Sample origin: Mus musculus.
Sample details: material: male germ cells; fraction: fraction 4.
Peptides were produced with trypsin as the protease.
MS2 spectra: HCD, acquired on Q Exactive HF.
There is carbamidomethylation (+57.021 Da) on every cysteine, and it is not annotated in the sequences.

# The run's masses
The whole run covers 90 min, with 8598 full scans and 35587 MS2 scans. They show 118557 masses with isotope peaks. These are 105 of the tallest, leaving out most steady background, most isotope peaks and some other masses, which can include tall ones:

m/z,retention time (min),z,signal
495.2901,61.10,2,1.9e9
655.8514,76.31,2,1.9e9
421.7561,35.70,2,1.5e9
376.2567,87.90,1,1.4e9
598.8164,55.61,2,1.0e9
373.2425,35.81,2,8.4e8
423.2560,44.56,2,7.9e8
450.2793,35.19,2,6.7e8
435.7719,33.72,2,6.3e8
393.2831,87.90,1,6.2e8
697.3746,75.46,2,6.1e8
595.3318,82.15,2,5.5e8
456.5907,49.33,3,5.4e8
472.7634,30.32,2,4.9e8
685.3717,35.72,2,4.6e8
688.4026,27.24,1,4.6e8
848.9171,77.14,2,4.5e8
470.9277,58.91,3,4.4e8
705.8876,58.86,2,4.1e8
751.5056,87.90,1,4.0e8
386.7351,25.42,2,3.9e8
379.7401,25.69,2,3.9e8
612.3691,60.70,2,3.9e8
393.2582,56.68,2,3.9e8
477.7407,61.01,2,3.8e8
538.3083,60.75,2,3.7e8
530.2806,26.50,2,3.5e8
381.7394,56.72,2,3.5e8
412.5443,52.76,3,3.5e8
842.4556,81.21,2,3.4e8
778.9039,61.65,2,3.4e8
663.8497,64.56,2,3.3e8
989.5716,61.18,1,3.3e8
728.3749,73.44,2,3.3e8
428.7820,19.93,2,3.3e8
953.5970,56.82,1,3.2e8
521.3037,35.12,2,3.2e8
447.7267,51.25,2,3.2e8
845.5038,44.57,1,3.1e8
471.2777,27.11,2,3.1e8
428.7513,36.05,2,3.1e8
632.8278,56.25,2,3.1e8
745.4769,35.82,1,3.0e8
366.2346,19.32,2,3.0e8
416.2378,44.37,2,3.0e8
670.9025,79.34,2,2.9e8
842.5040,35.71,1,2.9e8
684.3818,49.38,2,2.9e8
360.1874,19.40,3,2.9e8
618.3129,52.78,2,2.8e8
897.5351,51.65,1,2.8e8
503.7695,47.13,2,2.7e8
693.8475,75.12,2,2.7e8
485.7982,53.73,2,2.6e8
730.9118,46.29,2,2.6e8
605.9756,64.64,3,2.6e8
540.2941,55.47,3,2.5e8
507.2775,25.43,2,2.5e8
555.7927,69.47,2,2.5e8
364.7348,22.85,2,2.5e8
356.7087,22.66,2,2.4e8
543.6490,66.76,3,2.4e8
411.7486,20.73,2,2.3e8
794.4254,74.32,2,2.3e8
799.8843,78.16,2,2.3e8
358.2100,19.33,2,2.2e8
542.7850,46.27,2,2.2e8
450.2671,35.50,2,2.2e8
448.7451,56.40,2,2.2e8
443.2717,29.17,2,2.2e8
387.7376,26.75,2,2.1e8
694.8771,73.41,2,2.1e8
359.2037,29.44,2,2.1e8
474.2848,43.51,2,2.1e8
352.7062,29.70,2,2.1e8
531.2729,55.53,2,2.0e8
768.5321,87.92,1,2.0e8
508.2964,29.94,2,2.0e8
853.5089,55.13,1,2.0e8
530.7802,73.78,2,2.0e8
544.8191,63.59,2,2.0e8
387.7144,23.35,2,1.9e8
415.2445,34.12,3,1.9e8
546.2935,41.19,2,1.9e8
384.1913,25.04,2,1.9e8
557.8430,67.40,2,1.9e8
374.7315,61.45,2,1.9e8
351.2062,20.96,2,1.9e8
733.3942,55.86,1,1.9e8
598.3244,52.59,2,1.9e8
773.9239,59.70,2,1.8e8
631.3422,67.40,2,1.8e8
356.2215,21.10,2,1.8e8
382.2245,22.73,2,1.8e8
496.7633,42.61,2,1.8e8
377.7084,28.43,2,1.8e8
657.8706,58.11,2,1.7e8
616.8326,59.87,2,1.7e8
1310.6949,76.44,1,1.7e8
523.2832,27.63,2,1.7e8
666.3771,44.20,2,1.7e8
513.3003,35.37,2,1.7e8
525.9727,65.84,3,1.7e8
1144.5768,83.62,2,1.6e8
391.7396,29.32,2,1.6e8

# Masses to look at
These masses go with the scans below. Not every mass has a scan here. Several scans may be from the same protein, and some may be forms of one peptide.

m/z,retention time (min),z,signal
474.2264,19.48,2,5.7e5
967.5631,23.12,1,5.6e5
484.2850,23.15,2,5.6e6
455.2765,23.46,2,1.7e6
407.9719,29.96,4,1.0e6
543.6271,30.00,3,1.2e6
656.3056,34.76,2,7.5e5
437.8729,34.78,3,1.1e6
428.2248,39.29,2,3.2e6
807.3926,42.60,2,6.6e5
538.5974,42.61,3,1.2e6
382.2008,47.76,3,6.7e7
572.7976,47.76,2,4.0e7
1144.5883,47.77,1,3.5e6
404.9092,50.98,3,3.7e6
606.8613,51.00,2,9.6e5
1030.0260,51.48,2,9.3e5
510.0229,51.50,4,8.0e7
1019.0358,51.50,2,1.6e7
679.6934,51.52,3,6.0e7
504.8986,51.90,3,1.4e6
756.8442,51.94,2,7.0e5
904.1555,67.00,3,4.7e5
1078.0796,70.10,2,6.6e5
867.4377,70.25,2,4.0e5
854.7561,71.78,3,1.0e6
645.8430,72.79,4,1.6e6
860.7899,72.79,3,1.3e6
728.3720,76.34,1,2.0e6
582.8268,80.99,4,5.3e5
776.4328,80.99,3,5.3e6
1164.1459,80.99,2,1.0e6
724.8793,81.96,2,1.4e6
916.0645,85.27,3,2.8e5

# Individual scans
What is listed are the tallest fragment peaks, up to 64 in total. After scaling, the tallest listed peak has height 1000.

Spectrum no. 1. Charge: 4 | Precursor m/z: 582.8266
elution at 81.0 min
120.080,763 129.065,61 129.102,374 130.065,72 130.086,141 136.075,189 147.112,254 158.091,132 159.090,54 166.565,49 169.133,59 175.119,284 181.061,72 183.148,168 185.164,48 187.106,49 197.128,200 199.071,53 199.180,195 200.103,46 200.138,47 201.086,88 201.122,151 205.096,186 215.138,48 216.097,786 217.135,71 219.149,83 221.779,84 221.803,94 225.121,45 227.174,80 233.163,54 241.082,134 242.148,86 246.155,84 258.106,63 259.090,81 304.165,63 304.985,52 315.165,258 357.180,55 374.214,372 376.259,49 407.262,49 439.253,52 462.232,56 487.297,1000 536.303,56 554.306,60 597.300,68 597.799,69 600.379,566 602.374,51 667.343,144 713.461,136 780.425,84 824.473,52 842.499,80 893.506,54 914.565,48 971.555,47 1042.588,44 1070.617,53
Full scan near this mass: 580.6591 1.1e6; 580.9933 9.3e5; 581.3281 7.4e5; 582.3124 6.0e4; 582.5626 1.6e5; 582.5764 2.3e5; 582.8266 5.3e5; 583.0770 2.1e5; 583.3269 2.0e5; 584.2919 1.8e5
Best hit: SQVFSKPILDLGAEELILQAR at M+1 (confidence 99%)
Peak identities:
120.080,763[F immonium] 129.065,61[int GA] 129.102,374[none] 130.065,72[none] 130.086,141[none] 136.075,189[none] 147.112,254[none] 158.091,132[y1-NH3] 159.090,54[none] 166.565,49[none] 169.133,59[none] 175.119,284[y1] 181.061,72[none] 183.148,168[none] 185.164,48[none] 187.106,49[none] 197.128,200[none] 199.071,53[b2-NH3] 199.180,195[int IL-CO] 200.103,46[int QA] 200.138,47[none] 201.086,88[int AE] 201.122,151[none] 205.096,186[none] 215.138,48[none] 216.097,786[b2] 217.135,71[none] 219.149,83[none] 221.779,84[none] 221.803,94[none] 225.121,45[none] 227.174,80[int IL] 233.163,54[none] 241.082,134[int EE-H2O] 242.148,86[int LQ] 246.155,84[y2] 258.106,63[int GAE] 259.090,81[int EE] 304.165,63[none] 304.985,52[none] 315.165,258[b3] 357.180,55[none] 374.214,372[y3] 376.259,49[none] 407.262,49[none] 439.253,52[int PILD] 462.232,56[b4] 487.297,1000[y4] 536.303,56[none] 554.306,60[none] 597.300,68[none] 597.799,69[none] 600.379,566[y5] 602.374,51[none] 667.343,144[none] 713.461,136[y6] 780.425,84[none] 824.473,52[none] 842.499,80[y7] 893.506,54[none] 914.565,48[none] 971.555,47[y8] 1042.588,44[y9] 1070.617,53[none]

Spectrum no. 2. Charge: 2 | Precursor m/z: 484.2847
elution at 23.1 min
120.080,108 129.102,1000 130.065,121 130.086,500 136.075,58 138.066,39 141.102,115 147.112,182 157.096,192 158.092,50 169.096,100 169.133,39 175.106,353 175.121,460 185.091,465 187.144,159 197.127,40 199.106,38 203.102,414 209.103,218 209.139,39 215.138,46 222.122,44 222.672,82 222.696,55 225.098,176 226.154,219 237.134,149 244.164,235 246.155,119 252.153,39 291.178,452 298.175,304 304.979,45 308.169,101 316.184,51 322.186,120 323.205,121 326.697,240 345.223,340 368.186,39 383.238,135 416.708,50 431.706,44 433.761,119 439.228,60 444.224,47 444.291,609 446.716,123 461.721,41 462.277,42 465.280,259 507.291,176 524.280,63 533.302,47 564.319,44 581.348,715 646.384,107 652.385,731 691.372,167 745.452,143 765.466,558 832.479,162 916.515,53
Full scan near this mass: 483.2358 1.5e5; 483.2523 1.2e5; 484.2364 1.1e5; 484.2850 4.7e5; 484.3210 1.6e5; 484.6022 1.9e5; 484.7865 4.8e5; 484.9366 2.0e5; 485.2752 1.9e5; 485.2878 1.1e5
Best hit: TTLAHVVAR (confidence 99%)
Peak identities:
120.080,108[none] 129.102,1000[none] 130.065,121[none] 130.086,500[none] 136.075,58[none] 138.066,39[none] 141.102,115[none] 147.112,182[none] 157.096,192[none] 158.092,50[y1-NH3] 169.096,100[none] 169.133,39[none] 175.106,353[a2] 175.121,460[none] 185.091,465[b2-H2O] 187.144,159[int TL-CO] 197.127,40[int TL-H2O] 199.106,38[none] 203.102,414[b2] 209.103,218[int AH] 209.139,39[int HV-CO] 215.138,46[int TL] 222.122,44[none] 222.672,82[none] 222.696,55[none] 225.098,176[none] 226.154,219[none] 237.134,149[int HV] 244.164,235[none] 246.155,119[y2] 252.153,39[none] 291.178,452[y5(2+)] 298.175,304[b3-H2O] 304.979,45[none] 308.169,101[int AHV] 316.184,51[b3] 322.186,120[int LAH] 323.205,121[none] 326.697,240[y6(2+)] 345.223,340[y3] 368.186,39[none] 383.238,135[y7(2+)] 416.708,50[none] 431.706,44[none] 433.761,119[y8(2+)] 439.228,60[none] 444.224,47[none] 444.291,609[y4] 446.716,123[none] 461.721,41[none] 462.277,42[none] 465.280,259[none] 507.291,176[none] 524.280,63[b5] 533.302,47[none] 564.319,44[y5-NH3] 581.348,715[y5] 646.384,107[none] 652.385,731[y6] 691.372,167[none] 745.452,143[none] 765.466,558[y7] 832.479,162[none] 916.515,53[none]

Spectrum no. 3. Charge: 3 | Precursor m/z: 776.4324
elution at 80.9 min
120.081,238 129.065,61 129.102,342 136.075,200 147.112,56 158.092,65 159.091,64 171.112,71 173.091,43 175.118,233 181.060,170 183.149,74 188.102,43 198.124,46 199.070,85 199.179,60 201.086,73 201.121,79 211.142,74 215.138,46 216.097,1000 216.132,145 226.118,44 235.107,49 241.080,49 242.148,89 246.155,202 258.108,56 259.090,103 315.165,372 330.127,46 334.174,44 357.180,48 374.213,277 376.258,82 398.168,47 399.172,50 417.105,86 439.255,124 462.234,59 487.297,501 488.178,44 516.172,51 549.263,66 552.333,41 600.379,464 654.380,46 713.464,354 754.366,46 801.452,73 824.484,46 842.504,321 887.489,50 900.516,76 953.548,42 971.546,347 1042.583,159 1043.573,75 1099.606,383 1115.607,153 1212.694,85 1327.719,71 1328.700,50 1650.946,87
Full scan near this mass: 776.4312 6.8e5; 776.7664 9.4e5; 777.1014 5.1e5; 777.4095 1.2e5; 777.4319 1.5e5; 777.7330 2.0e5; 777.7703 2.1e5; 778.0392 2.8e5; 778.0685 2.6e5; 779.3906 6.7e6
Best hit: SQVFSKPILDLGAEELILQAR (confidence 99%)
Peak identities:
120.081,238[F immonium] 129.065,61[int GA] 129.102,342[none] 136.075,200[none] 147.112,56[none] 158.092,65[y1-NH3] 159.091,64[none] 171.112,71[int LG] 173.091,43[int AE-CO] 175.118,233[y1] 181.060,170[none] 183.149,74[int PI-CO] 188.102,43[a2] 198.124,46[int SK-H2O] 199.070,85[b2-NH3] 199.179,60[none] 201.086,73[int AE] 201.121,79[none] 211.142,74[int PI] 215.138,46[none] 216.097,1000[b2] 216.132,145[int SK] 226.118,44[none] 235.107,49[int FS] 241.080,49[int EE-H2O] 242.148,89[int LQ] 246.155,202[y2] 258.108,56[int GAE] 259.090,103[int EE] 315.165,372[b3] 330.127,46[int AEE] 334.174,44[int VFS] 357.180,48[none] 374.213,277[y3] 376.258,82[none] 398.168,47[none] 399.172,50[none] 417.105,86[none] 439.255,124[int PILD] 462.234,59[b4] 487.297,501[y4] 488.178,44[none] 516.172,51[none] 549.263,66[b5] 552.333,41[int PILDL] 600.379,464[y5] 654.380,46[none] 713.464,354[y6] 754.366,46[none] 801.452,73[none] 824.484,46[none] 842.504,321[y7] 887.489,50[b8] 900.516,76[none] 953.548,42[none] 971.546,347[y8] 1042.583,159[y9] 1043.573,75[none] 1099.606,383[y10] 1115.607,153[b10] 1212.694,85[y11] 1327.719,71[y12] 1328.700,50[none] 1650.946,87[y15]

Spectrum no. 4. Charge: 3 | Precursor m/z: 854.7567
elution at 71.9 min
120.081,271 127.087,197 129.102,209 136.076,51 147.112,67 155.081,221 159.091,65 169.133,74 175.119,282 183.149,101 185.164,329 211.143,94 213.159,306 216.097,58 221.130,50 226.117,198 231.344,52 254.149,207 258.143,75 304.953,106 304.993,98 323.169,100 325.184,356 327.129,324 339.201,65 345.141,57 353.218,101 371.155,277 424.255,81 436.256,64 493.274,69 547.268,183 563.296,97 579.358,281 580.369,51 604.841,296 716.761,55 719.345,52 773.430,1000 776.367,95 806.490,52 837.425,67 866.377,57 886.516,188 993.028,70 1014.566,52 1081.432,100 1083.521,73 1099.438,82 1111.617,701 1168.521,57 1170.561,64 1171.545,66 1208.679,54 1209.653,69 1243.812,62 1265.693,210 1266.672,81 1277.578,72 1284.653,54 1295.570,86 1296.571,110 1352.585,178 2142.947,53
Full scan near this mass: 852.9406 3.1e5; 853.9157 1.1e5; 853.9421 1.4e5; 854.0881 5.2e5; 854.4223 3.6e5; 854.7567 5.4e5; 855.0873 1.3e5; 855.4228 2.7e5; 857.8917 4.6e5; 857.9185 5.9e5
Best hit: ESQMTPSHGGSPVGPPQLPIMGSLR at M+2 (confidence 90%)
Peak identities:
120.081,271[none] 127.087,197[int GP-CO] 129.102,209[none] 136.076,51[none] 147.112,67[none] 155.081,221[int GP] 159.091,65[none] 169.133,74[none] 175.119,282[y1] 183.149,101[int LP-CO] 185.164,329[none] 211.143,94[int LP] 213.159,306[none] 216.097,58[int SQ] 221.130,50[none] 226.117,198[int PQ] 231.344,52[none] 254.149,207[int PVG] 258.143,75[int GSL] 304.953,106[none] 304.993,98[none] 323.169,100[int PPQ] 325.184,356[none] 327.129,324[b3-H2O] 339.201,65[int PQL] 345.141,57[b3] 353.218,101[none] 371.155,277[none] 424.255,81[none] 436.256,64[int PPQL] 493.274,69[none] 547.268,183[none] 563.296,97[y5] 579.358,281[none] 580.369,51[none] 604.841,296[y11(2+)] 716.761,55[none] 719.345,52[none] 773.430,1000[y7] 776.367,95[none] 806.490,52[none] 837.425,67[none] 866.377,57[none] 886.516,188[y8] 993.028,70[none] 1014.566,52[y9] 1081.432,100[b11-H2O] 1083.521,73[none] 1099.438,82[b11] 1111.617,701[y10] 1168.521,57[none] 1170.561,64[none] 1171.545,66[none] 1208.679,54[y11] 1209.653,69[none] 1243.812,62[none] 1265.693,210[y12] 1266.672,81[none] 1277.578,72[none] 1284.653,54[none] 1295.570,86[b13] 1296.571,110[b13 13C] 1352.585,178[b14] 2142.947,53[none]

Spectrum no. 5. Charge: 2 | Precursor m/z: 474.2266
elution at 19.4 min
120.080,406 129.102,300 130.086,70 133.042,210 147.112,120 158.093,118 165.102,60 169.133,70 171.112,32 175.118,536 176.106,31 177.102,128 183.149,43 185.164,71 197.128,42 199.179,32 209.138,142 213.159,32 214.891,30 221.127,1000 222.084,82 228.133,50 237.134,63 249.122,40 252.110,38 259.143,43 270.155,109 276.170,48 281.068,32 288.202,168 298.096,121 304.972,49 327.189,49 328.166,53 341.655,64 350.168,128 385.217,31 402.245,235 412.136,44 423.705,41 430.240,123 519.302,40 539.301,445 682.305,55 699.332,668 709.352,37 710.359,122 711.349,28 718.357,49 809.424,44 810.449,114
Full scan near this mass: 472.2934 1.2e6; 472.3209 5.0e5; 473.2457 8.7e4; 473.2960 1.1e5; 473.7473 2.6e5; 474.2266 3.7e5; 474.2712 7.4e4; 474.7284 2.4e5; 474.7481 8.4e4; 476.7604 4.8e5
Best hit: TFCHNLR (confidence 99%)
Peak identities:
120.080,406[F immonium] 129.102,300[none] 130.086,70[none] 133.042,210[C(cam) immonium] 147.112,120[none] 158.093,118[y1-NH3] 165.102,60[none] 169.133,70[none] 171.112,32[none] 175.118,536[y1] 176.106,31[none] 177.102,128[none] 183.149,43[none] 185.164,71[none] 197.128,42[none] 199.179,32[none] 209.138,142[none] 213.159,32[none] 214.891,30[none] 221.127,1000[a2] 222.084,82[none] 228.133,50[int NL] 237.134,63[none] 249.122,40[b2] 252.110,38[int HN] 259.143,43[none] 270.155,109[y4(2+)] 276.170,48[none] 281.068,32[none] 288.202,168[y2] 298.096,121[int CH] 304.972,49[none] 327.189,49[none] 328.166,53[none] 341.655,64[y5-NH3(2+)] 350.168,128[y5(2+)] 385.217,31[y3-NH3] 402.245,235[y3] 412.136,44[int CHN] 423.705,41[y6(2+)] 430.240,123[none] 519.302,40[none] 539.301,445[y4] 682.305,55[y5-NH3] 699.332,668[y5] 709.352,37[none] 710.359,122[none] 711.349,28[none] 718.357,49[none] 809.424,44[none] 810.449,114[none]

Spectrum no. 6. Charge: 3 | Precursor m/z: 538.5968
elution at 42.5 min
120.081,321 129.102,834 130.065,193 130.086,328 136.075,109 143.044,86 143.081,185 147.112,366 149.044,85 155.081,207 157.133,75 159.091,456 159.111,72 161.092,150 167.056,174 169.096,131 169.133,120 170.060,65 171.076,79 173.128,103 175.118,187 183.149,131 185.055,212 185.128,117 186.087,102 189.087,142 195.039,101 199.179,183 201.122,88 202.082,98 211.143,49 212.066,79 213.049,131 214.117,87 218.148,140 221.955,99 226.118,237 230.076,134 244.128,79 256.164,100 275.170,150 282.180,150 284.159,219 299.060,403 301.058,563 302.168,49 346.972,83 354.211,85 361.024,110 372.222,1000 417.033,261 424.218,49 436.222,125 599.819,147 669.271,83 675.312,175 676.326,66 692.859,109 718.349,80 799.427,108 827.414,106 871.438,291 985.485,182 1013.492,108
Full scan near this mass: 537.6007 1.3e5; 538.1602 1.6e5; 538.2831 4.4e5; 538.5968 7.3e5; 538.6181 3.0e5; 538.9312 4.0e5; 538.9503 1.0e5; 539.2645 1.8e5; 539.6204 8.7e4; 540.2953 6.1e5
Best hit: DNWNRPICSVPGAK (confidence 99%)
Peak identities:
120.081,321[none] 129.102,834[y1-H2O] 130.065,193[none] 130.086,328[y1-NH3] 136.075,109[none] 143.044,86[none] 143.081,185[none] 147.112,366[y1] 149.044,85[none] 155.081,207[none] 157.133,75[none] 159.091,456[W immonium] 159.111,72[none] 161.092,150[none] 167.056,174[none] 169.096,131[none] 169.133,120[none] 170.060,65[none] 171.076,79[none] 173.128,103[none] 175.118,187[none] 183.149,131[none] 185.055,212[none] 185.128,117[none] 186.087,102[none] 189.087,142[none] 195.039,101[none] 199.179,183[none] 201.122,88[y2-NH3] 202.082,98[a2] 211.143,49[none] 212.066,79[b2-H2O] 213.049,131[b2-NH3] 214.117,87[none] 218.148,140[y2] 221.955,99[none] 226.118,237[int PGA] 230.076,134[b2] 244.128,79[none] 256.164,100[none] 275.170,150[y3] 282.180,150[none] 284.159,219[int SVP] 299.060,403[none] 301.058,563[none] 302.168,49[none] 346.972,83[none] 354.211,85[y4-H2O] 361.024,110[none] 372.222,1000[y4] 417.033,261[none] 424.218,49[none] 436.222,125[none] 599.819,147[y11(2+)] 669.271,83[b5-NH3] 675.312,175[none] 676.326,66[none] 692.859,109[y12(2+)] 718.349,80[y7] 799.427,108[none] 827.414,106[none] 871.438,291[none] 985.485,182[none] 1013.492,108[none]

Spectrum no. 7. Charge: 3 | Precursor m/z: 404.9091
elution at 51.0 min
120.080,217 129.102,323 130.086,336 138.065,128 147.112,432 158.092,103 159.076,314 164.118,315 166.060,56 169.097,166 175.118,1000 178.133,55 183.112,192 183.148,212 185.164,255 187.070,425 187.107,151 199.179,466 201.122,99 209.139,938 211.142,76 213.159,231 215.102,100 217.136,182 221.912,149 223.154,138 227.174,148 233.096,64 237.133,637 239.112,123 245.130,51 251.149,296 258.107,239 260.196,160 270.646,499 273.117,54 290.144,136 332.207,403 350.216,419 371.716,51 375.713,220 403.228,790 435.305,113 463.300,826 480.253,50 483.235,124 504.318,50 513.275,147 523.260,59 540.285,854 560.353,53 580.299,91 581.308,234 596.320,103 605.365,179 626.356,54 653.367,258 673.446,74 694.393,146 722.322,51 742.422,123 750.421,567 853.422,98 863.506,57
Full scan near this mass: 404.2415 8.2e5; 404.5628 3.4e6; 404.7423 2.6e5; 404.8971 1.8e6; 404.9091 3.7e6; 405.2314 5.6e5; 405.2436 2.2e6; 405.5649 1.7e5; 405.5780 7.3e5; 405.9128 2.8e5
Best hit: HVLLPLHLDR (confidence 99%)
Peak identities:
120.080,217[none] 129.102,323[none] 130.086,336[none] 138.065,128[none] 147.112,432[none] 158.092,103[y1-NH3] 159.076,314[none] 164.118,315[none] 166.060,56[none] 169.097,166[none] 175.118,1000[y1] 178.133,55[none] 183.112,192[none] 183.148,212[int LP-CO] 185.164,255[int VL-CO] 187.070,425[none] 187.107,151[none] 199.179,466[int LL-CO] 201.122,99[none] 209.139,938[a2] 211.142,76[int LP] 213.159,231[int VL] 215.102,100[none] 217.136,182[none] 221.912,149[none] 223.154,138[int LH-CO] 227.174,148[int LL] 233.096,64[none] 237.133,637[b2] 239.112,123[none] 245.130,51[none] 251.149,296[int LH] 258.107,239[none] 260.196,160[none] 270.646,499[y4(2+)] 273.117,54[y2-NH3] 290.144,136[y2] 332.207,403[b3-H2O] 350.216,419[b3] 371.716,51[none] 375.713,220[y6(2+)] 403.228,790[y3] 435.305,113[a4] 463.300,826[b4] 480.253,50[none] 483.235,124[none] 504.318,50[none] 513.275,147[none] 523.260,59[y4-NH3] 540.285,854[y4] 560.353,53[b5] 580.299,91[none] 581.308,234[none] 596.320,103[none] 605.365,179[none] 626.356,54[none] 653.367,258[y5] 673.446,74[none] 694.393,146[none] 722.322,51[none] 742.422,123[none] 750.421,567[y6] 853.422,98[none] 863.506,57[y7]

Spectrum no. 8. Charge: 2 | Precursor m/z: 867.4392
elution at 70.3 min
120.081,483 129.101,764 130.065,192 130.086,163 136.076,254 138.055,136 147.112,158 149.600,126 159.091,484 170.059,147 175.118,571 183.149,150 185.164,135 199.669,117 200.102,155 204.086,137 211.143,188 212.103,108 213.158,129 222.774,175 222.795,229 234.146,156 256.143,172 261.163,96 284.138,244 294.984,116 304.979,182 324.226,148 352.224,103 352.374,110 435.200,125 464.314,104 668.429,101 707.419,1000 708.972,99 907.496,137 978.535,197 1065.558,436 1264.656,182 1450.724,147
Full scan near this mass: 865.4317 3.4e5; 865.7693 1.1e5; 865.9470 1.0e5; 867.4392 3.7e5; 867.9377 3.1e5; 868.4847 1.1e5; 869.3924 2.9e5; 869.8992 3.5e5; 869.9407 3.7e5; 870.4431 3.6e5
Best hit: WPWAQSAAEPPPAGLR (confidence 90%)
Peak identities:
120.081,483[none] 129.101,764[none] 130.065,192[none] 130.086,163[none] 136.076,254[none] 138.055,136[none] 147.112,158[none] 149.600,126[none] 159.091,484[W immonium] 170.059,147[none] 175.118,571[y1] 183.149,150[none] 185.164,135[none] 199.669,117[none] 200.102,155[int AQ] 204.086,137[none] 211.143,188[none] 212.103,108[none] 213.158,129[none] 222.774,175[none] 222.795,229[none] 234.146,156[none] 256.143,172[a2] 261.163,96[none] 284.138,244[b2] 294.984,116[none] 304.979,182[none] 324.226,148[none] 352.224,103[none] 352.374,110[none] 435.200,125[none] 464.314,104[none] 668.429,101[none] 707.419,1000[y7] 708.972,99[none] 907.496,137[y9] 978.535,197[y10] 1065.558,436[y11] 1264.656,182[y13] 1450.724,147[y14]

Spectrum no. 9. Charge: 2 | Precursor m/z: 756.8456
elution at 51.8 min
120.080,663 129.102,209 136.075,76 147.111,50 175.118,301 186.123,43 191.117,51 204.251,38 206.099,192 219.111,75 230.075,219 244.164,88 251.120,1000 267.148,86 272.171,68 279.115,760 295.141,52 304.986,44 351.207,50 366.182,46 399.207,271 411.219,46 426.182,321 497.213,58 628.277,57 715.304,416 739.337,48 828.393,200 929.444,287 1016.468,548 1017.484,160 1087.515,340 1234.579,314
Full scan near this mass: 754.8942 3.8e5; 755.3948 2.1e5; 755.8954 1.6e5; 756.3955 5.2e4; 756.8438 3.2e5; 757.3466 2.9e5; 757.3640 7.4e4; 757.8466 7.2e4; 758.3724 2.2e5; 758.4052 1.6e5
Best hit: MFFASTLSNDHSR (confidence 99%)
Peak identities:
120.080,663[F immonium] 129.102,209[none] 136.075,76[none] 147.111,50[none] 175.118,301[y1] 186.123,43[none] 191.117,51[int FA-CO] 204.251,38[none] 206.099,192[none] 219.111,75[int FA] 230.075,219[int ND] 244.164,88[none] 251.120,1000[a2] 267.148,86[int FF-CO] 272.171,68[none] 279.115,760[b2] 295.141,52[int FF] 304.986,44[none] 351.207,50[none] 366.182,46[int FFA] 399.207,271[y3] 411.219,46[none] 426.182,321[b3] 497.213,58[b4] 628.277,57[y5] 715.304,416[y6] 739.337,48[none] 828.393,200[y7] 929.444,287[y8] 1016.468,548[y9] 1017.484,160[none] 1087.515,340[y10] 1234.579,314[y11]

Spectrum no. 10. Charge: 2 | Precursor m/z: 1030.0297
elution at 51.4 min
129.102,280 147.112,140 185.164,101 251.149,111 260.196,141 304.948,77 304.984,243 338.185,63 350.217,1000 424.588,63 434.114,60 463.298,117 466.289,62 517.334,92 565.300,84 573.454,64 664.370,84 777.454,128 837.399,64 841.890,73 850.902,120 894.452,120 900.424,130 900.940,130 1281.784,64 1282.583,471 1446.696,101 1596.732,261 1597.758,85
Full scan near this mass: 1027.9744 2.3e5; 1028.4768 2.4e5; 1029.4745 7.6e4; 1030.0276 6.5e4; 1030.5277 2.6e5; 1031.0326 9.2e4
Best hit: VIHLSNLPHSGYSDSAVLK with a sodium ion in place of a proton (+21.982 Da); the site is not settled (confidence 40%); or other (confidence 60%)
Peak identities:
129.102,280[y1-H2O] 147.112,140[y1] 185.164,101[a2] 251.149,111[int IH] 260.196,141[y2] 304.948,77[none] 304.984,243[none] 338.185,63[none] 350.217,1000[b3] 424.588,63[none] 434.114,60[none] 463.298,117[b4] 466.289,62[none] 517.334,92[y5] 565.300,84[none] 573.454,64[none] 664.370,84[b6] 777.454,128[b7] 837.399,64[none] 841.890,73[b16-H2O(2+)] 850.902,120[b16(2+)] 894.452,120[none] 900.424,130[b17(2+)] 900.940,130[none] 1281.784,64[none] 1282.583,471[y12] 1446.696,101[none] 1596.732,261[y15] 1597.758,85[none]

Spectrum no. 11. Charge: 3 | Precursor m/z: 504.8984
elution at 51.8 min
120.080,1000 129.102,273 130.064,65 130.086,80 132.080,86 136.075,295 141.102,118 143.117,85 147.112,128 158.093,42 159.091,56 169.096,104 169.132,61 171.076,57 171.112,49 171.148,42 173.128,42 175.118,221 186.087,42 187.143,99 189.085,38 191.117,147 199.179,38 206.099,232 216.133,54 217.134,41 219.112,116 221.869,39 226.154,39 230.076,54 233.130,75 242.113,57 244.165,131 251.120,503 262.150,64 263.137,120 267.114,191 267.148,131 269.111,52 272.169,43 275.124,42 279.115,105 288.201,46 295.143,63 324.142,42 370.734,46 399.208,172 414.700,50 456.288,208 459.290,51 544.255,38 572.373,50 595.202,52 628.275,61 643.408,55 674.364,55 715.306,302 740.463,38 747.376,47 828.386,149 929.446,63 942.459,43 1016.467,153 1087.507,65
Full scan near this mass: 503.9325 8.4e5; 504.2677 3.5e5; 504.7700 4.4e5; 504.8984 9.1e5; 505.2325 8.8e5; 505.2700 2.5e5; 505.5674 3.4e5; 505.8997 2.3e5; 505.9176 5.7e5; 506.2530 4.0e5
Same neutral mass as scan 9, at another charge and at about the same time. Recurring here: scan 9's y1, y3, y5, y6, y7, y8, y9 and y10.
Best hit: MFFASTLSNDHSR (confidence 99%)
Peak identities:
120.080,1000[F immonium] 129.102,273[none] 130.064,65[none] 130.086,80[none] 132.080,86[none] 136.075,295[none] 141.102,118[none] 143.117,85[none] 147.112,128[none] 158.093,42[y1-NH3] 159.091,56[none] 169.096,104[none] 169.132,61[none] 171.076,57[int ST-H2O] 171.112,49[none] 171.148,42[none] 173.128,42[none] 175.118,221[y1] 186.087,42[none] 187.143,99[none] 189.085,38[int ST] 191.117,147[int FA-CO] 199.179,38[none] 206.099,232[none] 216.133,54[none] 217.134,41[none] 219.112,116[int FA] 221.869,39[none] 226.154,39[none] 230.076,54[int ND] 233.130,75[none] 242.113,57[none] 244.165,131[none] 251.120,503[a2] 262.150,64[y2] 263.137,120[none] 267.114,191[none] 267.148,131[int FF-CO] 269.111,52[none] 272.169,43[none] 275.124,42[none] 279.115,105[b2] 288.201,46[none] 295.143,63[int FF] 324.142,42[none] 370.734,46[none] 399.208,172[y3] 414.700,50[y7(2+)] 456.288,208[none] 459.290,51[none] 544.255,38[y10(2+)] 572.373,50[none] 595.202,52[none] 628.275,61[y5] 643.408,55[none] 674.364,55[none] 715.306,302[y6] 740.463,38[none] 747.376,47[none] 828.386,149[y7] 929.446,63[y8] 942.459,43[none] 1016.467,153[y9] 1087.507,65[y10]

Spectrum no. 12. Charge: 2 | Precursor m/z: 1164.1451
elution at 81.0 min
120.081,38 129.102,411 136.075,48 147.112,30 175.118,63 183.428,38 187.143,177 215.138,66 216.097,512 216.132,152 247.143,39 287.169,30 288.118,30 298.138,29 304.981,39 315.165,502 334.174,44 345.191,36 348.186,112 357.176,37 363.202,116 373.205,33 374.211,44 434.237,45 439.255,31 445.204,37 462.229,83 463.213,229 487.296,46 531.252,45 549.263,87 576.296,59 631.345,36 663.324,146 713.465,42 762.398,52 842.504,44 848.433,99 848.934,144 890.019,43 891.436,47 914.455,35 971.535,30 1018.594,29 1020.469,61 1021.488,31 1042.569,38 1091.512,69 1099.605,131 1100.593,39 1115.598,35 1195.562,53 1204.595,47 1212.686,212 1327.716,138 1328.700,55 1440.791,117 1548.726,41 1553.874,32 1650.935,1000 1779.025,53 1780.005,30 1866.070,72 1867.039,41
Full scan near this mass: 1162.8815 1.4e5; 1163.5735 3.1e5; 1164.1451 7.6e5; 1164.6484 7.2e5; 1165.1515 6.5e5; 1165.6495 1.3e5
Same neutral mass as scan 3, at another charge and at about the same time. The peaks in common include that scan's y4, y6, y7, y8, y10, y11, y12 and y15.
Best hit: SQVFSKPILDLGAEELILQAR (confidence 99%)
Peak identities:
120.081,38[F immonium] 129.102,411[none] 136.075,48[none] 147.112,30[none] 175.118,63[y1] 183.428,38[none] 187.143,177[none] 215.138,66[none] 216.097,512[b2] 216.132,152[int SK] 247.143,39[int VF] 287.169,30[a3] 288.118,30[none] 298.138,29[b3-NH3] 304.981,39[none] 315.165,502[b3] 334.174,44[int VFS] 345.191,36[int FSK-H2O] 348.186,112[none] 357.176,37[int DLGA] 363.202,116[int FSK] 373.205,33[none] 374.211,44[y3] 434.237,45[a4] 439.255,31[int PILD] 445.204,37[b4-NH3] 462.229,83[b4] 463.213,229[none] 487.296,46[y4] 531.252,45[b5-H2O] 549.263,87[b5] 576.296,59[none] 631.345,36[none] 663.324,146[none] 713.465,42[y6] 762.398,52[none] 842.504,44[y7] 848.433,99[none] 848.934,144[none] 890.019,43[y16(2+)] 891.436,47[none] 914.455,35[none] 971.535,30[y8] 1018.594,29[none] 1020.469,61[none] 1021.488,31[none] 1042.569,38[none] 1091.512,69[none] 1099.605,131[y10] 1100.593,39[none] 1115.598,35[b10] 1195.562,53[none] 1204.595,47[none] 1212.686,212[y11] 1327.716,138[y12] 1328.700,55[none] 1440.791,117[y13] 1548.726,41[none] 1553.874,32[y14] 1650.935,1000[y15] 1779.025,53[y16] 1780.005,30[none] 1866.070,72[y17] 1867.039,41[none]

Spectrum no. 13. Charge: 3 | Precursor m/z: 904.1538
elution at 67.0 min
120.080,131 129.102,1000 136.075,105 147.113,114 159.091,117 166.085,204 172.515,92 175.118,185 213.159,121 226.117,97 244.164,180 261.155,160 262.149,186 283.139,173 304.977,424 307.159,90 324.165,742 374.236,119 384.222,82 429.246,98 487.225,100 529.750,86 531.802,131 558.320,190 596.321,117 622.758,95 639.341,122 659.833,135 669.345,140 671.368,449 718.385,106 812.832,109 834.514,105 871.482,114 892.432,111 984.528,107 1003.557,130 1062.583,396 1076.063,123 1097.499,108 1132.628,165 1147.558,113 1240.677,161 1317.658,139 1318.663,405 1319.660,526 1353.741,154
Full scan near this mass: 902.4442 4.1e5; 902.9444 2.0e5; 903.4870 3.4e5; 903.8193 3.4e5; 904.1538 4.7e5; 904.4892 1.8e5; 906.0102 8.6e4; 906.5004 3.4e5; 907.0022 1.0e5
Best hit: KAGTTVPESIHSFIGDGLVKPEALNK at M+2 (confidence 90%)
Peak identities:
120.080,131[b3-H2O(2+)] 129.102,1000[y1-H2O] 136.075,105[none] 147.113,114[y1] 159.091,117[none] 166.085,204[none] 172.515,92[none] 175.118,185[none] 213.159,121[none] 226.117,97[none] 244.164,180[none] 261.155,160[y2] 262.149,186[none] 283.139,173[none] 304.977,424[none] 307.159,90[none] 324.165,742[none] 374.236,119[y3] 384.222,82[none] 429.246,98[none] 487.225,100[none] 529.750,86[none] 531.802,131[none] 558.320,190[b6] 596.321,117[none] 622.758,95[none] 639.341,122[none] 659.833,135[none] 669.345,140[b13-H2O(2+)] 671.368,449[y6] 718.385,106[none] 812.832,109[none] 834.514,105[none] 871.482,114[none] 892.432,111[none] 984.528,107[b10] 1003.557,130[none] 1062.583,396[none] 1076.063,123[y20(2+)] 1097.499,108[none] 1132.628,165[none] 1147.558,113[none] 1240.677,161[y12] 1317.658,139[none] 1318.663,405[none] 1319.660,526[none] 1353.741,154[y13]

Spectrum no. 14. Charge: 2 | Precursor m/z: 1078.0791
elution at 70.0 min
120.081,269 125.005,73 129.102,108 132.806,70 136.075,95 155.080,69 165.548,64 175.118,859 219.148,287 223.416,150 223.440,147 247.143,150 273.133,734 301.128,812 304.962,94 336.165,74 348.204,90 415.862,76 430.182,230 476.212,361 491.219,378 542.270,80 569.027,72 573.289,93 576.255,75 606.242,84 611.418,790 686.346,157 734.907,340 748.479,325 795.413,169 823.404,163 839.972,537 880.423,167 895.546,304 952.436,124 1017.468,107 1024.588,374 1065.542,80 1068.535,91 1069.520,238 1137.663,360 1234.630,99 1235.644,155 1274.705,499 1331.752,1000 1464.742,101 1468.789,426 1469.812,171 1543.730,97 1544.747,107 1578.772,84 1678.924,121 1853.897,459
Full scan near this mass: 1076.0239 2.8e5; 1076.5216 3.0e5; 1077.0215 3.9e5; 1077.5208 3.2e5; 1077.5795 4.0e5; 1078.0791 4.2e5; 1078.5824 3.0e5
Best hit: VFNDPIHGHIEFHPLLIR at M+1 (confidence 99%)
Peak identities:
120.081,269[F immonium] 125.005,73[none] 129.102,108[none] 132.806,70[none] 136.075,95[none] 155.080,69[none] 165.548,64[none] 175.118,859[y1] 219.148,287[a2] 223.416,150[none] 223.440,147[none] 247.143,150[b2] 273.133,734[none] 301.128,812[none] 304.962,94[none] 336.165,74[none] 348.204,90[none] 415.862,76[none] 430.182,230[none] 476.212,361[b4] 491.219,378[none] 542.270,80[none] 569.027,72[none] 573.289,93[none] 576.255,75[none] 606.242,84[none] 611.418,790[y5] 686.346,157[b6] 734.907,340[y12(2+)] 748.479,325[y6] 795.413,169[a7] 823.404,163[b7] 839.972,537[y14(2+)] 880.423,167[b8] 895.546,304[y7] 952.436,124[none] 1017.468,107[b9] 1024.588,374[y8] 1065.542,80[none] 1068.535,91[none] 1069.520,238[none] 1137.663,360[y9] 1234.630,99[none] 1235.644,155[none] 1274.705,499[none] 1331.752,1000[y11] 1464.742,101[none] 1468.789,426[y12] 1469.812,171[none] 1543.730,97[b13] 1544.747,107[none] 1578.772,84[none] 1678.924,121[y14] 1853.897,459[none]

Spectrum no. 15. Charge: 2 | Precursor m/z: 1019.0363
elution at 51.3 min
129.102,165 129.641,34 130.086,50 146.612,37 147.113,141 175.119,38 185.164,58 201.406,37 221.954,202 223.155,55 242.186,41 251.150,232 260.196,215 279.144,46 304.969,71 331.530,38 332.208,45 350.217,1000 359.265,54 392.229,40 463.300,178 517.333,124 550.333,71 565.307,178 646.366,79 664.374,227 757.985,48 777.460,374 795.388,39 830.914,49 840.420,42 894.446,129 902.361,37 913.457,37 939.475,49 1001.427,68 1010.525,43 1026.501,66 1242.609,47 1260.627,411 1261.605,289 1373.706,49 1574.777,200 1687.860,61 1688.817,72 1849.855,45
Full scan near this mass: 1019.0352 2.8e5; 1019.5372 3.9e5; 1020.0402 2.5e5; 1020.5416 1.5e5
Best hit: VIHLSNLPHSGYSDSAVLK (confidence 99%)
Peak identities:
129.102,165[y1-H2O] 129.641,34[none] 130.086,50[y1-NH3] 146.612,37[none] 147.113,141[y1] 175.119,38[none] 185.164,58[a2] 201.406,37[none] 221.954,202[none] 223.155,55[int IH-CO] 242.186,41[y2-H2O] 251.150,232[int IH] 260.196,215[y2] 279.144,46[none] 304.969,71[none] 331.530,38[none] 332.208,45[b3-H2O] 350.217,1000[b3] 359.265,54[y3] 392.229,40[none] 463.300,178[b4] 517.333,124[y5] 550.333,71[b5] 565.307,178[none] 646.366,79[b6-H2O] 664.374,227[b6] 757.985,48[none] 777.460,374[b7] 795.388,39[b15-H2O(2+)] 830.914,49[b16-H2O(2+)] 840.420,42[none] 894.446,129[none] 902.361,37[none] 913.457,37[none] 939.475,49[y9] 1001.427,68[none] 1010.525,43[p-NH3(2+)] 1026.501,66[y10] 1242.609,47[y12-H2O] 1260.627,411[y12] 1261.605,289[none] 1373.706,49[y13] 1574.777,200[y15] 1687.860,61[y16] 1688.817,72[none] 1849.855,45[none]

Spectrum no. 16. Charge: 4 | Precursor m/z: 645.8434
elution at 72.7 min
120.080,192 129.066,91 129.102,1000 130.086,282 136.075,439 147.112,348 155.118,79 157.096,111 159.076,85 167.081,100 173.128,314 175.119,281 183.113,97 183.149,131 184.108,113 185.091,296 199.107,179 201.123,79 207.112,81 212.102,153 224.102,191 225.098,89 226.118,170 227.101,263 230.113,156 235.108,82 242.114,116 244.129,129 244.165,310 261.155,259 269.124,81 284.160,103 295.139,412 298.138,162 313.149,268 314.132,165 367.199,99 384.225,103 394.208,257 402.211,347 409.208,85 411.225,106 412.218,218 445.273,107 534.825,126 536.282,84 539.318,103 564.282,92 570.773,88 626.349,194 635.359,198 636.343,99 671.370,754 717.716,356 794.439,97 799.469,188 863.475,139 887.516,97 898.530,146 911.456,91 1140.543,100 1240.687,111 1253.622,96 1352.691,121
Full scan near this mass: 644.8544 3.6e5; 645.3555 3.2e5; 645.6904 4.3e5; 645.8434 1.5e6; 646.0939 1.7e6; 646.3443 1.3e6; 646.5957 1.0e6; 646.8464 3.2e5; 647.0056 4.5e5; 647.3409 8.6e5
Best hit: AGTTVPESIHSFIGDGLVKPEALNK (confidence 99%)
Peak identities:
120.080,192[F immonium] 129.066,91[b2] 129.102,1000[y1-H2O] 130.086,282[y1-NH3] 136.075,439[none] 147.112,348[y1] 155.118,79[none] 157.096,111[none] 159.076,85[none] 167.081,100[none] 173.128,314[none] 175.119,281[none] 183.113,97[none] 183.149,131[none] 184.108,113[none] 185.091,296[none] 199.107,179[none] 201.123,79[none] 207.112,81[none] 212.102,153[b3-H2O] 224.102,191[none] 225.098,89[none] 226.118,170[none] 227.101,263[none] 230.113,156[b3] 235.108,82[none] 242.114,116[none] 244.129,129[y2-NH3] 244.165,310[none] 261.155,259[y2] 269.124,81[none] 284.160,103[none] 295.139,412[none] 298.138,162[int PEA] 313.149,268[b4-H2O] 314.132,165[int PES] 367.199,99[none] 384.225,103[none] 394.208,257[none] 402.211,347[none] 409.208,85[none] 411.225,106[int PEAL] 412.218,218[b5-H2O] 445.273,107[y4] 534.825,126[y10(2+)] 536.282,84[none] 539.318,103[none] 564.282,92[none] 570.773,88[none] 626.349,194[none] 635.359,198[none] 636.343,99[none] 671.370,754[y6] 717.716,356[y20(3+)] 794.439,97[y15(2+)] 799.469,188[y7] 863.475,139[none] 887.516,97[none] 898.530,146[y8] 911.456,91[none] 1140.543,100[none] 1240.687,111[y12] 1253.622,96[none] 1352.691,121[none]

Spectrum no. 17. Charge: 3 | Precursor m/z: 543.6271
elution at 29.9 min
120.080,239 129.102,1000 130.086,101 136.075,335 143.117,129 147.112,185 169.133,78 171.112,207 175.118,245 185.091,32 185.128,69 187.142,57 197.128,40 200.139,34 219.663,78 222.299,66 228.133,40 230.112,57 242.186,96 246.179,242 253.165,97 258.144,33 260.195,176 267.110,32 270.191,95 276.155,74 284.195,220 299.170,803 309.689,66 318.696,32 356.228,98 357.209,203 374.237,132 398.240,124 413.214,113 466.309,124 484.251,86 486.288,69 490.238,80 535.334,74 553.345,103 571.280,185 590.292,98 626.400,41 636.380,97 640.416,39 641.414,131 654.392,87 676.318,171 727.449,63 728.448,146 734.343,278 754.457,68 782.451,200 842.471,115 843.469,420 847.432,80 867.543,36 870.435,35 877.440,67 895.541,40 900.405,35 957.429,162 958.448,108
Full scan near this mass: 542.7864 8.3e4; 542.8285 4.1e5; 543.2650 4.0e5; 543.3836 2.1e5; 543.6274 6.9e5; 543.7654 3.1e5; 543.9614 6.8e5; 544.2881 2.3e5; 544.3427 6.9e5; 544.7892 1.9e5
Best hit: LRPVSTQLYSAHEK (confidence 99%)
Peak identities:
120.080,239[none] 129.102,1000[y1-H2O] 130.086,101[y1-NH3] 136.075,335[Y immonium] 143.117,129[none] 147.112,185[y1] 169.133,78[none] 171.112,207[none] 175.118,245[b3-H2O(2+)] 185.091,32[none] 185.128,69[none] 187.142,57[none] 197.128,40[none] 200.139,34[none] 219.663,78[none] 222.299,66[none] 228.133,40[none] 230.112,57[none] 242.186,96[none] 246.179,242[none] 253.165,97[b2-NH3] 258.144,33[y2-H2O] 260.195,176[none] 267.110,32[none] 270.191,95[b2] 276.155,74[y2] 284.195,220[none] 299.170,803[none] 309.689,66[none] 318.696,32[b6-H2O(2+)] 356.228,98[none] 357.209,203[none] 374.237,132[none] 398.240,124[none] 413.214,113[y3] 466.309,124[b4] 484.251,86[y4] 486.288,69[none] 490.238,80[none] 535.334,74[b5-H2O] 553.345,103[b5] 571.280,185[y5] 590.292,98[none] 626.400,41[a6] 636.380,97[b6-H2O] 640.416,39[none] 641.414,131[none] 654.392,87[b6] 676.318,171[none] 727.449,63[none] 728.448,146[none] 734.343,278[y6] 754.457,68[a7] 782.451,200[b7] 842.471,115[none] 843.469,420[none] 847.432,80[y7] 867.543,36[a8] 870.435,35[none] 877.440,67[none] 895.541,40[b8] 900.405,35[none] 957.429,162[none] 958.448,108[y8-NH3]

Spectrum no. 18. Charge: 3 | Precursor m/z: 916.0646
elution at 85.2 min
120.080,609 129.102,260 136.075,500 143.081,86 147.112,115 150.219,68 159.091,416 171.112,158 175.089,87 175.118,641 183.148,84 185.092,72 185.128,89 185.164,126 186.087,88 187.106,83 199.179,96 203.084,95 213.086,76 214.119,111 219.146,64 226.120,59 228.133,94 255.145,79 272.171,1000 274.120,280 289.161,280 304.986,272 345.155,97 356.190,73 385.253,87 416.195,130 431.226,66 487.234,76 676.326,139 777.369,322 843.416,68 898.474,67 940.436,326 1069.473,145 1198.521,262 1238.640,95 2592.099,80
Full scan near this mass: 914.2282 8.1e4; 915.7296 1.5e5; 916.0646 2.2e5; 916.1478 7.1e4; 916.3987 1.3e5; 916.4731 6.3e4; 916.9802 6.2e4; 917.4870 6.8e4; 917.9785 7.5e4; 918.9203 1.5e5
Best hit: MAAAAAWGLGQWDSMEEYTCMIPR at M+1 (confidence 99%)
Peak identities:
120.080,609[none] 129.102,260[none] 136.075,500[Y immonium] 143.081,86[int AA] 147.112,115[none] 150.219,68[none] 159.091,416[W immonium] 171.112,158[int GL] 175.089,87[a2] 175.118,641[y1] 183.148,84[none] 185.092,72[none] 185.128,89[none] 185.164,126[none] 186.087,88[int GQ] 187.106,83[none] 199.179,96[none] 203.084,95[b2] 213.086,76[none] 214.119,111[int AAA] 219.146,64[none] 226.120,59[none] 228.133,94[int GLG] 255.145,79[y2-NH3] 272.171,1000[y2] 274.120,280[b3] 289.161,280[none] 304.986,272[none] 345.155,97[b4] 356.190,73[int GLGQ] 385.253,87[y3] 416.195,130[b5] 431.226,66[none] 487.234,76[b6] 676.326,139[y5] 777.369,322[y6] 843.416,68[b9] 898.474,67[none] 940.436,326[y7] 1069.473,145[y8] 1198.521,262[y9] 1238.640,95[none] 2592.099,80[none]

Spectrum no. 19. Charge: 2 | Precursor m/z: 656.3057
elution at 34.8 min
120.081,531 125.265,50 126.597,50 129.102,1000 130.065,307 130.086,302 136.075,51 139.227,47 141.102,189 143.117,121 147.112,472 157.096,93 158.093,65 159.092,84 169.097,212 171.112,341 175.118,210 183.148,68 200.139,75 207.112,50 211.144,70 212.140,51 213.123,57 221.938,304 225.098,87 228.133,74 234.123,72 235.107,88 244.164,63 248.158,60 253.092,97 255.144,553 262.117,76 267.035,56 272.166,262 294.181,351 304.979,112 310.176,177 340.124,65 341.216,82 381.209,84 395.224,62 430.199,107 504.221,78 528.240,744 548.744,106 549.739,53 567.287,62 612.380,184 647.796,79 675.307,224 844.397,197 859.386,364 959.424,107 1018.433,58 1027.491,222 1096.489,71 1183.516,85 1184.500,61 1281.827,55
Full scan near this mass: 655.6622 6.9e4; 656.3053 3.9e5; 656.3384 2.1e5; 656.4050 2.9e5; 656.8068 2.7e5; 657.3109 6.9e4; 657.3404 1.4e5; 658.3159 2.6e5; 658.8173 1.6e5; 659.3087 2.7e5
Best hit: KSHDYNWSFK (confidence 99%)
Peak identities:
120.081,531[F immonium] 125.265,50[none] 126.597,50[none] 129.102,1000[y1-H2O] 130.065,307[none] 130.086,302[y1-NH3] 136.075,51[Y immonium] 139.227,47[none] 141.102,189[none] 143.117,121[none] 147.112,472[y1] 157.096,93[none] 158.093,65[none] 159.092,84[W immonium] 169.097,212[none] 171.112,341[none] 175.118,210[none] 183.148,68[none] 200.139,75[none] 207.112,50[none] 211.144,70[none] 212.140,51[none] 213.123,57[none] 221.938,304[none] 225.098,87[none] 228.133,74[none] 234.123,72[none] 235.107,88[none] 244.164,63[none] 248.158,60[none] 253.092,97[none] 255.144,553[none] 262.117,76[none] 267.035,56[none] 272.166,262[none] 294.181,351[y2] 304.979,112[none] 310.176,177[none] 340.124,65[int SHD] 341.216,82[none] 381.209,84[y3] 395.224,62[none] 430.199,107[none] 504.221,78[none] 528.240,744[none] 548.744,106[y8(2+)] 549.739,53[none] 567.287,62[y4] 612.380,184[none] 647.796,79[p-NH3(2+)] 675.307,224[none] 844.397,197[y6] 859.386,364[none] 959.424,107[y7] 1018.433,58[b8] 1027.491,222[none] 1096.489,71[y8] 1183.516,85[y9] 1184.500,61[none] 1281.827,55[none]

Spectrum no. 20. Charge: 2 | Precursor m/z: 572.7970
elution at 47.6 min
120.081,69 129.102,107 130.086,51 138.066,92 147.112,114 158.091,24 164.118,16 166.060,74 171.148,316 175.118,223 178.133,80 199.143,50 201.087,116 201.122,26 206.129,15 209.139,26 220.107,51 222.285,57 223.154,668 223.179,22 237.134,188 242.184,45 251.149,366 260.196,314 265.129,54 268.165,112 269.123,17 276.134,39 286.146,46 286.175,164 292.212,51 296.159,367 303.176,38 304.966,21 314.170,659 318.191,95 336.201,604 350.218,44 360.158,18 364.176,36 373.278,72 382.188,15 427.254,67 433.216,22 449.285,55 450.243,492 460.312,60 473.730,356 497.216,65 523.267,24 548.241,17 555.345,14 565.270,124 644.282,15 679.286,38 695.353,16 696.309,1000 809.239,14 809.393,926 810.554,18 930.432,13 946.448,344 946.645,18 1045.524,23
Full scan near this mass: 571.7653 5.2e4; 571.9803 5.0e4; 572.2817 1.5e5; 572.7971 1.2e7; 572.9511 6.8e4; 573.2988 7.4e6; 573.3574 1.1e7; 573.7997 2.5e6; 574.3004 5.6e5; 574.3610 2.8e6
Best hit: VVHIMDFQR (confidence 99%)
Peak identities:
120.081,69[F immonium] 129.102,107[none] 130.086,51[none] 138.066,92[none] 147.112,114[none] 158.091,24[y1-NH3] 164.118,16[none] 166.060,74[none] 171.148,316[a2] 175.118,223[y1] 178.133,80[none] 199.143,50[b2] 201.087,116[none] 201.122,26[none] 206.129,15[none] 209.139,26[int VH-CO] 220.107,51[none] 222.285,57[none] 223.154,668[int HI-CO] 223.179,22[none] 237.134,188[int VH] 242.184,45[none] 251.149,366[int HI] 260.196,314[none] 265.129,54[none] 268.165,112[none] 269.123,17[none] 276.134,39[int FQ] 286.146,46[y2-NH3] 286.175,164[none] 292.212,51[none] 296.159,367[none] 303.176,38[y2] 304.966,21[none] 314.170,659[none] 318.191,95[b3-H2O] 336.201,604[b3] 350.218,44[int VHI] 360.158,18[int IMD] 364.176,36[none] 373.278,72[none] 382.188,15[int HIM] 427.254,67[none] 433.216,22[y3-NH3] 449.285,55[b4] 450.243,492[y3] 460.312,60[none] 473.730,356[y7(2+)] 497.216,65[int HIMD] 523.267,24[y8(2+)] 548.241,17[y4-NH3] 555.345,14[none] 565.270,124[y4] 644.282,15[none] 679.286,38[y5-NH3] 695.353,16[b6] 696.309,1000[y5] 809.239,14[none] 809.393,926[y6] 810.554,18[none] 930.432,13[none] 946.448,344[y7] 946.645,18[none] 1045.524,23[y8]

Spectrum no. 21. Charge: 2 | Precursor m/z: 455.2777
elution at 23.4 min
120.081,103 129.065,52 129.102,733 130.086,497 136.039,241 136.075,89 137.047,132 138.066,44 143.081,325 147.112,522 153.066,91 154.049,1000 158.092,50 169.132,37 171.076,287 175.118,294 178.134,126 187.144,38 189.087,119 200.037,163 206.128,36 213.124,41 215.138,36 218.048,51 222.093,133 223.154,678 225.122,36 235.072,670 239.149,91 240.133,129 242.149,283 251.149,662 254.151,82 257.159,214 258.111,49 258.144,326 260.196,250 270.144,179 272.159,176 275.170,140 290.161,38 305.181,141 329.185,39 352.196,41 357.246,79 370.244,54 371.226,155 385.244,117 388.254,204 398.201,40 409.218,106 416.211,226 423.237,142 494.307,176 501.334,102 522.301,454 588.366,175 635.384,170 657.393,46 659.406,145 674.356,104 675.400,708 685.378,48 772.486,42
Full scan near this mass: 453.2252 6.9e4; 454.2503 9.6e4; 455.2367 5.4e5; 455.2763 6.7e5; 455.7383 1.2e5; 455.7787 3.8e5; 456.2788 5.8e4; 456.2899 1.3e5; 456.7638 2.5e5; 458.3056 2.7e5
Best hit: HLTGIIQK (confidence 99%)
Peak identities:
120.081,103[none] 129.065,52[none] 129.102,733[y1-H2O] 130.086,497[y1-NH3] 136.039,241[none] 136.075,89[none] 137.047,132[none] 138.066,44[none] 143.081,325[none] 147.112,522[y1] 153.066,91[none] 154.049,1000[none] 158.092,50[none] 169.132,37[none] 171.076,287[none] 175.118,294[none] 178.134,126[none] 187.144,38[none] 189.087,119[none] 200.037,163[none] 206.128,36[none] 213.124,41[none] 215.138,36[none] 218.048,51[none] 222.093,133[none] 223.154,678[a2] 225.122,36[none] 235.072,670[none] 239.149,91[none] 240.133,129[none] 242.149,283[none] 251.149,662[b2] 254.151,82[int LTG-H2O] 257.159,214[y2-H2O] 258.111,49[none] 258.144,326[y2-NH3] 260.196,250[none] 270.144,179[none] 272.159,176[int LTG] 275.170,140[y2] 290.161,38[none] 305.181,141[none] 329.185,39[none] 352.196,41[b3] 357.246,79[none] 370.244,54[y3-H2O] 371.226,155[y3-NH3] 385.244,117[int LTGI] 388.254,204[y3] 398.201,40[none] 409.218,106[b4] 416.211,226[none] 423.237,142[none] 494.307,176[a5] 501.334,102[y4] 522.301,454[b5] 588.366,175[none] 635.384,170[b6] 657.393,46[none] 659.406,145[y6] 674.356,104[none] 675.400,708[none] 685.378,48[none] 772.486,42[y7]

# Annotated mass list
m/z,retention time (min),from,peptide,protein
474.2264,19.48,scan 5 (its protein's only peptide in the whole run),TFCHNLR,Brpf1 (rests on one peptide)
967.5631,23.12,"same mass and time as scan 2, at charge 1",TTLAHVVAR,Chtf18
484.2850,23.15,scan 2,TTLAHVVAR,Chtf18
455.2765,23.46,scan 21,HLTGIIQK,Nrk
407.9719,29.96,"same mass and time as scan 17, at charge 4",LRPVSTQLYSAHEK,Chtf18
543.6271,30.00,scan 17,LRPVSTQLYSAHEK,Chtf18
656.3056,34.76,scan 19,KSHDYNWSFK,Sptlc2
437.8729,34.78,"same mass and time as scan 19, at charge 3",KSHDYNWSFK,Sptlc2
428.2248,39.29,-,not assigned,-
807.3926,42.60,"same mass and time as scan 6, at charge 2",DNWNRPICSVPGAK,Sptlc2
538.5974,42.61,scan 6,DNWNRPICSVPGAK,Sptlc2
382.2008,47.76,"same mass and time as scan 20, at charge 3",VVHIMDFQR,Matr3
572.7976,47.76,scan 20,VVHIMDFQR,Matr3
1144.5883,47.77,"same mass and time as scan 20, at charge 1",VVHIMDFQR,Matr3
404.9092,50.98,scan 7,HVLLPLHLDR,Nrk
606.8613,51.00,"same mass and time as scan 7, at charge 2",HVLLPLHLDR,Nrk
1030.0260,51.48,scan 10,VIHLSNLPHSGYSDSAVLK + a sodium ion in place of a proton (+21.982 Da) (site open) (only a guess),"Matr3, if the peptide is right"
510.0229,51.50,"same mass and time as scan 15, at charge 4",VIHLSNLPHSGYSDSAVLK,Matr3
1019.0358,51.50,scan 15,VIHLSNLPHSGYSDSAVLK,Matr3
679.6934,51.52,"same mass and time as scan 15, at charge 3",VIHLSNLPHSGYSDSAVLK,Matr3
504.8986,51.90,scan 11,MFFASTLSNDHSR,Nrk
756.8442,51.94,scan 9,MFFASTLSNDHSR,Nrk
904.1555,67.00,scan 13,KAGTTVPESIHSFIGDGLVKPEALNK at M+2,Mtor
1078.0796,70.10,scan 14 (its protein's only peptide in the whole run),VFNDPIHGHIEFHPLLIR at M+1,Samhd1 (rests on one peptide)
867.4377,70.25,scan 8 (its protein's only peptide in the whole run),WPWAQSAAEPPPAGLR,Sft2d3 (rests on one peptide)
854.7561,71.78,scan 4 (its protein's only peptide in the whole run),ESQMTPSHGGSPVGPPQLPIMGSLR at M+2,Brpf1 (rests on one peptide)
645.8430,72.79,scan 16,AGTTVPESIHSFIGDGLVKPEALNK,Mtor
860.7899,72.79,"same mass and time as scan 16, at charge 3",AGTTVPESIHSFIGDGLVKPEALNK,Mtor
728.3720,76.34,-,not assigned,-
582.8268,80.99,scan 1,SQVFSKPILDLGAEELILQAR at M+1,Armc6
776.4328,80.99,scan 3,SQVFSKPILDLGAEELILQAR,Armc6
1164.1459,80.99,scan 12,SQVFSKPILDLGAEELILQAR,Armc6
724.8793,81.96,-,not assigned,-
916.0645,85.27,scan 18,MAAAAAWGLGQWDSMEEYTCMIPR at M+1,Mtor

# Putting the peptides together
- Scans 2 and 17: 2 peptides of Chromosome transmission fidelity protein 18 homolog (Chtf18, Q8BIW9). These scans cover residues 376-384 and 767-780 of its 969 residues.
- Scans 4 and 5: 2 peptides of Peregrin (Brpf1, B2RRD7). These scans cover residues 9-15 and 914-938 of its 1212 residues.
- Scans 6 and 19: 2 peptides of Serine palmitoyltransferase 2 (Sptlc2, P97363). These scans cover residues 130-143 and 150-159 of its 560 residues.
- Scans 7, 9, 11 and 21: 3 peptides of Nik-related protein kinase (Nrk, Q9R0G8). These scans cover residues 329-336, 588-597 and 1425-1437 of its 1455 residues.
- Scans 13, 16 and 18: 3 peptides of Serine/threonine-protein kinase mTOR (Mtor, Q9JLN9). These scans cover residues 1515-1538 and 2470-2495 of its 2549 residues.
- Scans 15 and 20: 2 peptides of Matrin-3 (Matr3, Q8K310). These scans cover residues 399-407 and 497-515 of its 846 residues. Scan 10 may belong here too.